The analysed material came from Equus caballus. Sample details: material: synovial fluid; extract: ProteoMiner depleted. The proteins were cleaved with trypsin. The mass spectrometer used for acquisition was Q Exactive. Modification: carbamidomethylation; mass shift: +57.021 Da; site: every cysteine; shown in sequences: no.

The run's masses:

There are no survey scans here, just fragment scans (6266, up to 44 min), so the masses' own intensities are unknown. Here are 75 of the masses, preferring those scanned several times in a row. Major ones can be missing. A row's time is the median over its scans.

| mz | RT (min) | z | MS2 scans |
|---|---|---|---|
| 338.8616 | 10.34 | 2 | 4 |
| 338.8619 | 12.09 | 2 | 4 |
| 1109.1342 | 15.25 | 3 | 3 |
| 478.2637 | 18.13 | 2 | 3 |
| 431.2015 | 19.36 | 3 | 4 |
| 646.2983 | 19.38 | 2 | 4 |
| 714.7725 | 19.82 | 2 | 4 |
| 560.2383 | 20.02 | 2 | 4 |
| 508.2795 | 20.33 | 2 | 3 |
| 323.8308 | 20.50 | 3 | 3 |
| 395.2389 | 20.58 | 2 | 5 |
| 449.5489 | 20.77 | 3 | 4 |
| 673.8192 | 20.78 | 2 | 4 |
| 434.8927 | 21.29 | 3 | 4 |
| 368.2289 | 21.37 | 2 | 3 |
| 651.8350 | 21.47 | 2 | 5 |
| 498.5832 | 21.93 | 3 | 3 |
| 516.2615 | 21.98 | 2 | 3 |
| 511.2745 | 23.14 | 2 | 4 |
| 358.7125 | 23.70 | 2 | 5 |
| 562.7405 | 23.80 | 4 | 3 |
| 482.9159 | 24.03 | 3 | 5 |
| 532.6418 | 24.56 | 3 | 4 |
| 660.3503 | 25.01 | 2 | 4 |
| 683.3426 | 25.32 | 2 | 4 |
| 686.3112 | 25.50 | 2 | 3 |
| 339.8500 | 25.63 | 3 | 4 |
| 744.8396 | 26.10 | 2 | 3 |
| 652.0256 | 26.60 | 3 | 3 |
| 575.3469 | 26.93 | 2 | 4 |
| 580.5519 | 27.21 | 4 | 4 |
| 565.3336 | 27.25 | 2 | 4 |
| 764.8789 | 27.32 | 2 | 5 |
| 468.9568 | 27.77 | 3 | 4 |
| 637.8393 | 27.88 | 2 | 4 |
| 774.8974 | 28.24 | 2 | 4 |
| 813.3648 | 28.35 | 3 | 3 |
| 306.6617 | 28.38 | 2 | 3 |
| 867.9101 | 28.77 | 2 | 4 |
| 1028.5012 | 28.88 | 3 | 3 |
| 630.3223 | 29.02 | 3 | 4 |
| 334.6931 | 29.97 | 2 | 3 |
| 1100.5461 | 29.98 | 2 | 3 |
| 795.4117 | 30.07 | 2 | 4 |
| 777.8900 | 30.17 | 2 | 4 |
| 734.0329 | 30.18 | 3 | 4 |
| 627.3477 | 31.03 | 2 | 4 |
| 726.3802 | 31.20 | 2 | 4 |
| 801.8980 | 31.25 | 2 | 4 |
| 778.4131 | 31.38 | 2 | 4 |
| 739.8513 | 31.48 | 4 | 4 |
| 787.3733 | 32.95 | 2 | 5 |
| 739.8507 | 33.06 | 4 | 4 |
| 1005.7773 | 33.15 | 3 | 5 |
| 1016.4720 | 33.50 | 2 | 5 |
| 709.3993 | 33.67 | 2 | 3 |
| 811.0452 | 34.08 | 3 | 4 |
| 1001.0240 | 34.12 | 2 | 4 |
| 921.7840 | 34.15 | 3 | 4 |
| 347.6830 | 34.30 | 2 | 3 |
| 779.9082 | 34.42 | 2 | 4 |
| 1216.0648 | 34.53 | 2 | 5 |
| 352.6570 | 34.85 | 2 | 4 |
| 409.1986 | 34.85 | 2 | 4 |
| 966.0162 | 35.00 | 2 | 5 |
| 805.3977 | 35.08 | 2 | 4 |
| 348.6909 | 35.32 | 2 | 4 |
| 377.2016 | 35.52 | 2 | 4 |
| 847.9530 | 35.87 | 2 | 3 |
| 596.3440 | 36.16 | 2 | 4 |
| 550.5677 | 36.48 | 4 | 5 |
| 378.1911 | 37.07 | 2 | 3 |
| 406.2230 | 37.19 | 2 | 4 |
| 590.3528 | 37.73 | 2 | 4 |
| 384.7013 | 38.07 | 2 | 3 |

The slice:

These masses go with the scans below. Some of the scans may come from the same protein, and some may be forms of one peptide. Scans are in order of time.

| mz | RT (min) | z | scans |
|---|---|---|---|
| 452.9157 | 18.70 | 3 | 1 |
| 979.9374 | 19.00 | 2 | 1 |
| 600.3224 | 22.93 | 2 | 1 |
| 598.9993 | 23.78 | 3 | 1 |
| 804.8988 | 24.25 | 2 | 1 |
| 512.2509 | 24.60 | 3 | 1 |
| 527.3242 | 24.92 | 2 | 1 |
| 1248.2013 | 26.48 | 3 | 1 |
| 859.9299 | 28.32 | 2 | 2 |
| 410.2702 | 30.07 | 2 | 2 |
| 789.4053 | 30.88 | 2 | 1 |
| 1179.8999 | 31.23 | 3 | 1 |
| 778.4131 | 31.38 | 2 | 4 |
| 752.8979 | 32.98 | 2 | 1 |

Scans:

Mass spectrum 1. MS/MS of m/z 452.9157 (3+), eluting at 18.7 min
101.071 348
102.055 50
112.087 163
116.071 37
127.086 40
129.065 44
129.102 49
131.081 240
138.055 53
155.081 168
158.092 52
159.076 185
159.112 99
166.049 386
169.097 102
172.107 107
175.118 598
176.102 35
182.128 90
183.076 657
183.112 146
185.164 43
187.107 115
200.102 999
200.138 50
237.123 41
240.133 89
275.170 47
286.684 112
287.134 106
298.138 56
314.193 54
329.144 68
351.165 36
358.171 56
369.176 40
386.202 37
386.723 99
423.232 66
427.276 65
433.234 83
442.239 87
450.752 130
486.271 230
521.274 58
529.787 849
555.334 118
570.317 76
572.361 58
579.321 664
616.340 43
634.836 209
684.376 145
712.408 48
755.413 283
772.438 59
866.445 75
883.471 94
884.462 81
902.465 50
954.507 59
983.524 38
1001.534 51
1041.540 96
First choice: AQVSAQAEQLRR - confident, 99%
From: Apolipoprotein A-IV (APOA4, A0A5F5PEE6)
Ion assignments: b_2 200.102, y_9^2+ 529.787, y_10^2+ 579.321, b_2-17 183.076, y_1 175.118, immonium Q 101.071, y_6-17 755.413, int. SA-28 131.081, y_8^2+ 486.271, y_11-17^2+ 634.836, int. SA 159.076, immonium R-17 112.087, y_5-17 684.376, y_7^2+ 450.752, y_4-17 555.334, int. VS 187.107, y_4^2+ 286.684, a_2 172.107, int. SAQ 287.134, int. VS-18 169.097, y_6^2+ 386.723, int. VS-28 159.112, y_9-17 1041.540, y_7-17 883.471, y_7-17^2+ 442.239, y_10-18^2+ 570.317, int. QAE 329.144, y_3-17 427.276, y_8-17 954.507, y_6 772.438, y_4 572.361, y_9-17^2+ 521.274, int. SAQA 358.171, y_2-17 314.193, y_1-17 158.092, immonium E 102.055, b_4-17 369.176, b_4 386.202

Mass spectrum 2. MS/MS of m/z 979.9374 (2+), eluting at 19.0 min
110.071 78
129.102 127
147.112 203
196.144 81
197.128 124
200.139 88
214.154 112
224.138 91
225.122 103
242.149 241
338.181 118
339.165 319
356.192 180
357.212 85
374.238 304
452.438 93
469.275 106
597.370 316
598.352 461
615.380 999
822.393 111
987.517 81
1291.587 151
First choice: not identified

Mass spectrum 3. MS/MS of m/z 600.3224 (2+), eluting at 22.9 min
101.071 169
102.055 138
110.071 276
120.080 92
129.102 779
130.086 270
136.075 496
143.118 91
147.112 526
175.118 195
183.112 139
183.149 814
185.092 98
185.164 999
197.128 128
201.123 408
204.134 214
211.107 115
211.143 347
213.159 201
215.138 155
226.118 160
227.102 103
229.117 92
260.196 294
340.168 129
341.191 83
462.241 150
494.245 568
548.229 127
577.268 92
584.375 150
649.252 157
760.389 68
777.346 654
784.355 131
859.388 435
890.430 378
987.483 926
First choice: LVPLAEDVHGK with a sodium ion in place of a proton (+21.982 Da) (unlocalised) - fairly confident, 90%
From: Apolipoprotein A-IV (APOA4, A0A5F5PEE6)
Ion assignments: a_2 185.164, y_9 987.483, int. PL-28 183.149, y_1-18 129.102, y_7 777.346, y_9^2+ 494.245, y_1 147.112, y_8 890.430, int. PL 211.143, immonium H 110.071, y_1-17 130.086, y_2 204.134, b_2 213.159, immonium E 102.055, int. VP 197.128, int. PLAED[Cation:Na] 548.229, y_5 577.268, y_3 341.191, b_7 760.389

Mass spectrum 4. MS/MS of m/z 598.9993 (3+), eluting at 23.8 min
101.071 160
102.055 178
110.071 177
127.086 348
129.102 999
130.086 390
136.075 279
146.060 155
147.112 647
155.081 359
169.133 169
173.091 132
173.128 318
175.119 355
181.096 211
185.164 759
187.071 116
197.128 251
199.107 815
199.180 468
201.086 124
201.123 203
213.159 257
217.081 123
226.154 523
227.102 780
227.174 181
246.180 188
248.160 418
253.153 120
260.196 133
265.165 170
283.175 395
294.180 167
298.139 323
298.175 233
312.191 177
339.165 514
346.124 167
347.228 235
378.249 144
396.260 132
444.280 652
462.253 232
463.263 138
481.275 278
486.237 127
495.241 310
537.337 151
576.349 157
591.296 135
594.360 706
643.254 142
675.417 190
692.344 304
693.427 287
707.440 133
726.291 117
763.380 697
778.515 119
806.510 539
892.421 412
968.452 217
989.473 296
First choice: VLGPKPTLPEATEDTVK - confident, 99%
From: Gelsolin (GSN, Q28372)
Ion assignments: y_1-18 129.102, a_2 185.164, y_7 763.380, y_1 147.112, b_8 806.510, y_8 892.421, int. GPK 283.175, y_1-17 130.086, int. PEA 298.139, y_9^2+ 495.241, y_6 692.344, y_9 989.473, b_7 693.427, b_2 213.159, y_3 347.228, y_4 462.253, b_7-18 675.417, y_2 246.180, immonium E 102.055, int. PTL 312.191, int. TED 346.124, int. PTL-18 294.180, int. PKPTL 537.337, int. PEATED 643.254, y_5 591.296, int. LGPK 396.260, y_9-18^2+ 486.237, a_8 778.515

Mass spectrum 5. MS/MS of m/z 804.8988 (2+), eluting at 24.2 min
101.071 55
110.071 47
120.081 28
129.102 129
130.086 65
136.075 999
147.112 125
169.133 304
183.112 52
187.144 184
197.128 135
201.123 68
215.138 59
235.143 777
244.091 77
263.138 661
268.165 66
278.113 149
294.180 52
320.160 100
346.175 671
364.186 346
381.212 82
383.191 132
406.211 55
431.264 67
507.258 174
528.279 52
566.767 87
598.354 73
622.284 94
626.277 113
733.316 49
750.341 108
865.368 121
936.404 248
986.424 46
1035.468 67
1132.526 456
First choice: YVTLPVADQDTCVK - confident, 99%
From: Haptoglobin (LOC100067869, F6XWM5)
Ion assignments: immonium Y 136.075, a_2 235.143, b_3-18 346.175, b_2 263.138, y_10 1132.526, b_3 364.186, int. PV-28 169.133, y_8 936.404, int. TL-28 187.144, y_4 507.258, int. PV 197.128, int. PVAD 383.191, y_1-18 129.102, y_1 147.112, y_7 865.368, int. PVADQD 626.277, y_6 750.341, y_5 622.284, y_10^2+ 566.767, int. DQ 244.091, int. VT 201.123, y_9 1035.468, int. PVA 268.165, y_1-17 130.086, int. TL 215.138, y_3 406.211, immonium Q 101.071, int. VT-18 183.112, y_6-17 733.316

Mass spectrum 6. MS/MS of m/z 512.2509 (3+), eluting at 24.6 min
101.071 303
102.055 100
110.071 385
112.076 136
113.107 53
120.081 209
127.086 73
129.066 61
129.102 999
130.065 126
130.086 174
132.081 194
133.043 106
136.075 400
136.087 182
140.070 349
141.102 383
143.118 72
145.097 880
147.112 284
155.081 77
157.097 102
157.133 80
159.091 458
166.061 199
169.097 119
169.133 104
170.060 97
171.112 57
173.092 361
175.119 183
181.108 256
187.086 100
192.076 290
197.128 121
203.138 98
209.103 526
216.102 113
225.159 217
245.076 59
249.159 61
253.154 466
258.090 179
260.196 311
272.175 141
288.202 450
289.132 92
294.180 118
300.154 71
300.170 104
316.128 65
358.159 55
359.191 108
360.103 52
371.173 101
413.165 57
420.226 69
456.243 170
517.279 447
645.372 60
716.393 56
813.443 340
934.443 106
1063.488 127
First choice: TALWEECKPCLK - confident, 99%
From: Clusterin (CLU, Q29482)
Ion assignments: y_1-18 129.102, a_2 145.097, immonium W 159.091, y_4 517.279, b_2 173.092, y_2 260.196, y_1 147.112, y_1-17 130.086, y_8 1063.488, immonium C(cam) 133.043, y_7 934.443, int. PCL 371.173, immonium E 102.055, b_2-18 155.081, y_3 420.226, y_5 645.372

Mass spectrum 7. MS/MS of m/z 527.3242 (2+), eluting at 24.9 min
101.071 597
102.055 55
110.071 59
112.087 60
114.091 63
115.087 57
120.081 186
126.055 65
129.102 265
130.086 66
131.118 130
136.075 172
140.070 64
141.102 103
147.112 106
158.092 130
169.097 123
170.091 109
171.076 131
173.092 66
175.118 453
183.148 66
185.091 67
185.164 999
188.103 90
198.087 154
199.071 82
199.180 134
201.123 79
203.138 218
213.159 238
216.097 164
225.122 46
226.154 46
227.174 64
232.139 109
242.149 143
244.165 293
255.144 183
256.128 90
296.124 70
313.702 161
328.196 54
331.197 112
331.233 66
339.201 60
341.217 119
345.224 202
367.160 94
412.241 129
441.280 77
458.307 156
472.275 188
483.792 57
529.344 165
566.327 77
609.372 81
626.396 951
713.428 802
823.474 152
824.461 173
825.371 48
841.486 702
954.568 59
First choice: VLQSPALGLR - confident, 99%
From: Ras GTPase-activating-like protein IQGAP1 (IQGAP1, A0A3Q2HXB2)
Ion assignments: a_2 185.164, y_6 626.396, y_7 713.428, y_8 841.486, immonium Q 101.071, y_1 175.118, b_2 213.159, y_3 345.224, y_8-17 824.461, y_5 529.344, int. QS 216.097, y_6^2+ 313.702, y_4 458.307, int. QS-18 198.087, y_8-18 823.474, int. LQ 242.149, y_1-17 158.092, y_8-18^2+ 412.241, int. PA 169.097, b_3 341.217, int. PA-28 141.102, int. QS-28 188.103, int. SPA 256.128, y_6-17 609.372, y_4-17 441.280, int. SP 185.091, int. PALG 339.201, immonium R-17 112.087, y_9 954.568, y_3-17 328.196

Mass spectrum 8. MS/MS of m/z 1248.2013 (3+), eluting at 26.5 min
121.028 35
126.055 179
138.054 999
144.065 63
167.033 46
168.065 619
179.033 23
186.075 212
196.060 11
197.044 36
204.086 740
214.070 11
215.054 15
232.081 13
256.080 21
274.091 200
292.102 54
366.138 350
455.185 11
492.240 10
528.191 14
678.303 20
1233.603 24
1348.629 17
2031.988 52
First choice: none found

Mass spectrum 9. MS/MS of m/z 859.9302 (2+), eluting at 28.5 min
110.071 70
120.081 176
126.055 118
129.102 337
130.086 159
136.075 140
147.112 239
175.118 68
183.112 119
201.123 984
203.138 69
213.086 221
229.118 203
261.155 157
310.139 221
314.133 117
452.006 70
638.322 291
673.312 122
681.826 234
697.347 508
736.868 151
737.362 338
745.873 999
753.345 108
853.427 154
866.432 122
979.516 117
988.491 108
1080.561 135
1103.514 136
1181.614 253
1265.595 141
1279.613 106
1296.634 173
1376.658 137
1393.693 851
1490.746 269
First choice: DLPPDTTLLDLQNNK, carrying a sodium ion in place of a proton (+21.982 Da) at an undetermined site - fairly confident, 90%
From: Decorin (DCN, O46542)
Ion assignments: y_13^2+ 745.873, a_2 201.123, y_12 1393.693, y_12^2+ 697.347, y_13-17^2+ 737.362, y_1-18 129.102, y_13 1490.746, y_10 1181.614, y_1 147.112, int. PD 213.086, int. PPD 310.139, b_2 229.118, y_11 1296.634, y_1-17 130.086, y_2 261.155, b_8 853.427, y_13-18^2+ 736.868, y_12-17 1376.658, b_10 1103.514, y_9 1080.561, y_7 866.432, int. PDT 314.133, y_8 979.516, y_6 753.345, y_11-17 1279.613

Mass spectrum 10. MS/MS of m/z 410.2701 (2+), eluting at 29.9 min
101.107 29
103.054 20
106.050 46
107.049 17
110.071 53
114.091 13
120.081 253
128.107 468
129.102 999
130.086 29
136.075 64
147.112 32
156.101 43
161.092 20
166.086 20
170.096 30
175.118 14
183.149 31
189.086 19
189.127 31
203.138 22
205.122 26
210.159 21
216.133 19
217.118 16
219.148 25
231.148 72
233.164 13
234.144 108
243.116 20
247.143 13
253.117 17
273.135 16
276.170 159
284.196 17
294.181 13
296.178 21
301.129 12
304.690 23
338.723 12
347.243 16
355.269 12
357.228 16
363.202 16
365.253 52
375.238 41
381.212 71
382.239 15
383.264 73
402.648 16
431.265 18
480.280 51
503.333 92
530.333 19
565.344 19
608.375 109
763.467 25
First choice: LLIVFSK - leaning, 70%
From: Ras homolog family member A (RHOA, A0A3Q2HPM2), if the peptide is right
Ion assignments: y_1-18 129.102, immonium F 120.081, y_2 234.144, y_3 381.212, y_4 480.280, y_1 147.112, y_1-17 130.086, immonium K 101.107, y_2-18 216.133, y_3-18 363.202, y_2-17 217.118

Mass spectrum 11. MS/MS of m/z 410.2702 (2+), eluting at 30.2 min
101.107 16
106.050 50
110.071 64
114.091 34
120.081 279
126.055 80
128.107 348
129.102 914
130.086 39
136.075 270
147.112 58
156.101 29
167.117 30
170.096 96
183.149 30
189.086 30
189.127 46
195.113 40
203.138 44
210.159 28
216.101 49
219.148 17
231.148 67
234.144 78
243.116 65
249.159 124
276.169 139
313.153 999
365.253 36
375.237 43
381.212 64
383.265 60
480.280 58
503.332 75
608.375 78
First choice: LLIVFSK - leaning, 80%
From: Ras homolog family member A (RHOA, A0A3Q2HPM2), if the peptide is right
Ion assignments: y_1-18 129.102, immonium F 120.081, y_2 234.144, y_3 381.212, y_4 480.280, y_1 147.112, y_1-17 130.086, immonium K 101.107

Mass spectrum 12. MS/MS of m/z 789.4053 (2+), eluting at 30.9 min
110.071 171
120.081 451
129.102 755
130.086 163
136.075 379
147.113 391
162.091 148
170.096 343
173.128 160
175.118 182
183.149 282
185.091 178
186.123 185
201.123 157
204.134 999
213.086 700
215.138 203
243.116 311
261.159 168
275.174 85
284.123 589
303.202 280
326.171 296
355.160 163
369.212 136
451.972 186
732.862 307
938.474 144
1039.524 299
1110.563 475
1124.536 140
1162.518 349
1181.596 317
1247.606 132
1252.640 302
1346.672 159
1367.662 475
First choice: LPDAAATELEELVGK + a sodium ion in place of a proton (+21.982 Da) (site open) - fairly confident, 90%
From: Vitamin D-binding protein (GC, F6T0P6)
Ion assignments: y_2 204.134, y_1-18 129.102, int. PD 213.086, int. PDA 284.123, y_10 1110.563, y_13 1367.662, y_1 147.113, b_11 1162.518, y_11 1181.596, y_14^2+ 732.862, y_12 1252.640, y_9 1039.524, b_3 326.171, a_2 183.149, y_3 303.202, y_2-18 186.123, int. PD-28 185.091, y_1-17 130.086, int. PDAA 355.160, y_8 938.474

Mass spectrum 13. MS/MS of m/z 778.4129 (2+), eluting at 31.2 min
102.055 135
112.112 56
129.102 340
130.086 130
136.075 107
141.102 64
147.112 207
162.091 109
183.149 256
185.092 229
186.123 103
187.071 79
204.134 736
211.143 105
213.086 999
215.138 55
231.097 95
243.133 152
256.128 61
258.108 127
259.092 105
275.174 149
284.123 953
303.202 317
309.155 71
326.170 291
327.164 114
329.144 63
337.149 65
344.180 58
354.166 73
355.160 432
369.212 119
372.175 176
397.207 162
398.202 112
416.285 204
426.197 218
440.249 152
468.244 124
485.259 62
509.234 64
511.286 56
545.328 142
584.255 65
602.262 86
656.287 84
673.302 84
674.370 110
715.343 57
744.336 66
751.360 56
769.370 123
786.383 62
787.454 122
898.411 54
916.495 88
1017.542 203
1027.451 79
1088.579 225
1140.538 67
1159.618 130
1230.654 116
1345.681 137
Against scan 12, this peptide measures about 21.98 Da lighter. Recurring here: that scan's b_3, y_1, y_2 and y_3. Moved by the same mass: that scan's b_11 to 1140.538, y_8 to 916.495, y_9 to 1017.542, y_10 to 1088.579, y_11 to 1159.618.
First choice: LPDAAATELEELVGK - confident, 99%
From: Vitamin D-binding protein (GC, F6T0P6)
Ion assignments: int. PDA 284.123, y_2 204.134, int. PDAA 355.160, y_1-18 129.102, y_3 303.202, b_3 326.170, a_2 183.149, y_10 1088.579, int. PDAAA 426.197, y_1 147.112, y_4 416.285, y_9 1017.542, int. ELE 372.175, b_4 397.207, a_5 440.249, y_5 545.328, y_13 1345.681, immonium E 102.055, y_1-17 130.086, y_11 1159.618, int. DAA 258.108, b_5 468.244, b_8 769.370, y_7 787.454, a_4 369.212, y_12 1230.654, y_6 674.370, b_2 211.143, y_2-18 186.123, y_8 916.495, int. ELE-18 354.166, b_11 1140.538, int. DAAA 329.144, int. LEEL 485.259, int. TEL 344.180, b_8-18 751.360

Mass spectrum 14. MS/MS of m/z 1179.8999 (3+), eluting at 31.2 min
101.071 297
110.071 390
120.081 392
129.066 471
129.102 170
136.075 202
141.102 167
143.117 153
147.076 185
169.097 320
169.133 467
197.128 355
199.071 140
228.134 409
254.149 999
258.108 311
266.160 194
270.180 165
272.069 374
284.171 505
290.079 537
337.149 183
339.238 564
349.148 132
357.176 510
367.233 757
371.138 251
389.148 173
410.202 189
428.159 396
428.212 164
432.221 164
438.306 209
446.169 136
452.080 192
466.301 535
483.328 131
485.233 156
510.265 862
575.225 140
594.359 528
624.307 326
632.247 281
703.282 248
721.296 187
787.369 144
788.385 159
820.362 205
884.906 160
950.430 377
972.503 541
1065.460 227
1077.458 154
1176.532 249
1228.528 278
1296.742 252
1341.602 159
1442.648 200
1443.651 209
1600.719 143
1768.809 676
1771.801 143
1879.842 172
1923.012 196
First choice: ECVGFGAVQEVPVGLVQPASATLYDYYNPEHK - confident, 99%
From: C4a anaphylatoxin (LOC100059239, A0A9L0R7H5)
Ion assignments: int. PVG 254.149, y_4 510.265, int. PVGL 367.233, y_15 1768.809, b_2 290.079, int. PVGLV 466.301, int. PVGLVQ 594.359, int. VQE 357.176, y_2 284.171, int. GA 129.066, int. VP-28 169.133, int. VQ 228.134, b_4-18 428.159, immonium F 120.081, immonium H 110.071, y_7 950.430, b_2-18 272.069, int. VP 197.128, y_5 624.307, int. PA 169.097, int. QE 258.108, immonium Q 101.071, b_6-18 632.247, y_9 1228.528, b_3-18 371.138, b_11 1176.532, b_7-18 703.282, y_8 1065.460, y_11 isotope 1443.651, b_8 820.362, immonium Y 136.075, y_11 1442.648, y_2-18 266.160, b_7 721.296, b_3 389.148, y_16-17 1879.842, y_1-18 129.102, int. PA-28 141.102, int. VGL 270.180, int. AVQE 428.212, y_15^2+ 884.906, y_10 1341.602, b_10 1077.458, y_6 787.369, y_13 1600.719, b_5-18 575.225, b_4 446.169

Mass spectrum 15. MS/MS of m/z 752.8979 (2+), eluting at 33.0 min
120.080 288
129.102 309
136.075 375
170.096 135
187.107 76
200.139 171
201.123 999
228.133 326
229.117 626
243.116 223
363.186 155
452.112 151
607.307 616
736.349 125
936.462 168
First choice: DLLNLSLEPFSEK - fairly confident, 90%
From: Protein-glutamine gamma-glutamyltransferase 2 (TGM2, F7DA17)
Ion assignments: a_2 201.123, b_2 229.117, y_5 607.307, int. LN 228.133, y_1-18 129.102, immonium F 120.080, int. LN-28 200.139, y_8 936.462, y_3 363.186, y_6 736.349

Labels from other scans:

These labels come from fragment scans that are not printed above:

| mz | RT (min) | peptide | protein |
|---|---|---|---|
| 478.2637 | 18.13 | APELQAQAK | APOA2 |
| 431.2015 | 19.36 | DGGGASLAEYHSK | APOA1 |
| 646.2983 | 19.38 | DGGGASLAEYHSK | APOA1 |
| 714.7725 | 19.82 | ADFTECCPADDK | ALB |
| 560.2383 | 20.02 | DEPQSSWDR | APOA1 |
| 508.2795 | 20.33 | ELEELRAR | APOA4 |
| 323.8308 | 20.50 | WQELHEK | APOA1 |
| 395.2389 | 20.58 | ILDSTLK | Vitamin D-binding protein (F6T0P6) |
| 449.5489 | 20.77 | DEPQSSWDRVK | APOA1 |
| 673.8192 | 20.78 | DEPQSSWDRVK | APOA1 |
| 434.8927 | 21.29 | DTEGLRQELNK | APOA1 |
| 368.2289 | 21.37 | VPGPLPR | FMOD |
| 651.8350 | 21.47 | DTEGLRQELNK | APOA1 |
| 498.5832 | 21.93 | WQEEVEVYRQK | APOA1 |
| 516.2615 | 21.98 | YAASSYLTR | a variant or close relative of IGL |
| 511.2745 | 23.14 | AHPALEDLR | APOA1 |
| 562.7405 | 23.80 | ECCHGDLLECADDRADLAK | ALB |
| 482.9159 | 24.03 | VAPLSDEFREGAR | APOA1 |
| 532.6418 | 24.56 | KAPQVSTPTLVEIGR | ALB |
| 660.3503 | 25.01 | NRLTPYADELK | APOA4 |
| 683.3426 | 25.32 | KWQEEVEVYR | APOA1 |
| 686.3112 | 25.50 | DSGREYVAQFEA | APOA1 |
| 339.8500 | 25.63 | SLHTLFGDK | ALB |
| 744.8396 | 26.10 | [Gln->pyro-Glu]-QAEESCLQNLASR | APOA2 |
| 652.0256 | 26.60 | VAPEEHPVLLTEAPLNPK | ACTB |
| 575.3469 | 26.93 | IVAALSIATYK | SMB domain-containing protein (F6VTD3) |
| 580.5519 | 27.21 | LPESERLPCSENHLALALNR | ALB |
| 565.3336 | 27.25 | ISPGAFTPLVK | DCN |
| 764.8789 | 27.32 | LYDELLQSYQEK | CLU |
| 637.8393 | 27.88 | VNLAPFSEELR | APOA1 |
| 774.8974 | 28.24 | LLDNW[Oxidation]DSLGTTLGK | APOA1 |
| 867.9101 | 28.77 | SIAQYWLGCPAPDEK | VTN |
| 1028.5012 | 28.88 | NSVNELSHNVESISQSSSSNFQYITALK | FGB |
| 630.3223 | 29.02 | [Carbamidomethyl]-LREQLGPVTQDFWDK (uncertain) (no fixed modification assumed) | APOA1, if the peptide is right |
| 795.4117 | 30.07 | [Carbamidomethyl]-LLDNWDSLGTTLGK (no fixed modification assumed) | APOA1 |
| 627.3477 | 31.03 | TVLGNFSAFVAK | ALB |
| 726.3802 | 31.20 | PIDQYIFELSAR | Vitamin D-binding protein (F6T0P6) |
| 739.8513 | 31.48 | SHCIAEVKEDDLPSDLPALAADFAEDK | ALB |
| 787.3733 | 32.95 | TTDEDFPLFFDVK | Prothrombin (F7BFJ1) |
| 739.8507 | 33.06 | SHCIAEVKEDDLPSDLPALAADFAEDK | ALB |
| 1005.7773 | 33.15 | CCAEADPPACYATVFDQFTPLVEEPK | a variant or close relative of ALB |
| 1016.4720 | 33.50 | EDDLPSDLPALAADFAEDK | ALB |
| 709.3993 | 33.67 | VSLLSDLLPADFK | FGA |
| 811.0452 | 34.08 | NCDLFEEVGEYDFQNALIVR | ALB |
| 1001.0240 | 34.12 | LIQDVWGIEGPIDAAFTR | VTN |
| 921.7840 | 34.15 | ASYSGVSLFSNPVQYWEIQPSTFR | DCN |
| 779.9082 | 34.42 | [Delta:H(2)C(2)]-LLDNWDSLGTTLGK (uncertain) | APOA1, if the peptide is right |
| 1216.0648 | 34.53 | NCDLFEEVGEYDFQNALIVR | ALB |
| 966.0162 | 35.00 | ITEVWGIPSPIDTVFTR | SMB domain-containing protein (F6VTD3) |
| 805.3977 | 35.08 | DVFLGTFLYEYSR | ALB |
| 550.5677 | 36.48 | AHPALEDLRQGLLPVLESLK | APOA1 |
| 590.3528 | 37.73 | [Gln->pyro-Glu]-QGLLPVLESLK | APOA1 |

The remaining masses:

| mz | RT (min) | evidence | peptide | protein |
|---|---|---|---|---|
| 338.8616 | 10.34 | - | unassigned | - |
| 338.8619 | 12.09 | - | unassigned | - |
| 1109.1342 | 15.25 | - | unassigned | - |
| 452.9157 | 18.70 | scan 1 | AQVSAQAEQLRR | APOA4 |
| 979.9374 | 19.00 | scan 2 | unassigned | - |
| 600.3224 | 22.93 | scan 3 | LVPLAEDVHGK with a sodium ion in place of a proton (+21.982 Da) (unlocalised) | APOA4 |
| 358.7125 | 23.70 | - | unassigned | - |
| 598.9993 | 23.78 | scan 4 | VLGPKPTLPEATEDTVK | GSN |
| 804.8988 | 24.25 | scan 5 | YVTLPVADQDTCVK | Haptoglobin (F6XWM5) |
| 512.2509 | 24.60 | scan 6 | TALWEECKPCLK | CLU |
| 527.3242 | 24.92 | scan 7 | VLQSPALGLR | IQGAP1 |
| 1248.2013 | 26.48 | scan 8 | unassigned | - |
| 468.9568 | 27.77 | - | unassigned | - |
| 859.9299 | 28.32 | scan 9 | DLPPDTTLLDLQNNK with a sodium ion in place of a proton (+21.982 Da); the site is not settled | DCN |
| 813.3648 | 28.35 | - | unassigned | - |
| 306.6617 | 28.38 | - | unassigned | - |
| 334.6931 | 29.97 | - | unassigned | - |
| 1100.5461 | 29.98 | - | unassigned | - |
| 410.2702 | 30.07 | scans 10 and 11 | LLIVFSK (uncertain) | RHOA, if the peptide is right |
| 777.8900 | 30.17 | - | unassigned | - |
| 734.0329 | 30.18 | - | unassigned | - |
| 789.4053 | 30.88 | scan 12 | LPDAAATELEELVGK + a sodium ion in place of a proton (+21.982 Da) (site open) | Vitamin D-binding protein (F6T0P6) |
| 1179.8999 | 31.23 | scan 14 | ECVGFGAVQEVPVGLVQPASATLYDYYNPEHK | C4a anaphylatoxin (A0A9L0R7H5) |
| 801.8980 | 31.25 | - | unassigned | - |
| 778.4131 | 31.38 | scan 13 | LPDAAATELEELVGK | Vitamin D-binding protein (F6T0P6) |
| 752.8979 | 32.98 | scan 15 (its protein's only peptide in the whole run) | DLLNLSLEPFSEK | TGM2 (rests on one peptide) |
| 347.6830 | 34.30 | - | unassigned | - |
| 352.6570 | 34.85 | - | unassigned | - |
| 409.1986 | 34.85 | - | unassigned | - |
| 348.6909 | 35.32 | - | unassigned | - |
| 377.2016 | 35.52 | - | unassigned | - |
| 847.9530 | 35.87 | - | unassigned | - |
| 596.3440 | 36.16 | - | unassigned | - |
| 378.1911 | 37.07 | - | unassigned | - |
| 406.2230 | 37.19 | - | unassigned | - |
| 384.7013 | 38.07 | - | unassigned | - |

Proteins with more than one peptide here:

- Scans 1 and 3: 2 peptides of Apolipoprotein A-IV (APOA4, A0A5F5PEE6). These scans cover residues 144-155 and 267-277 of its 381 residues.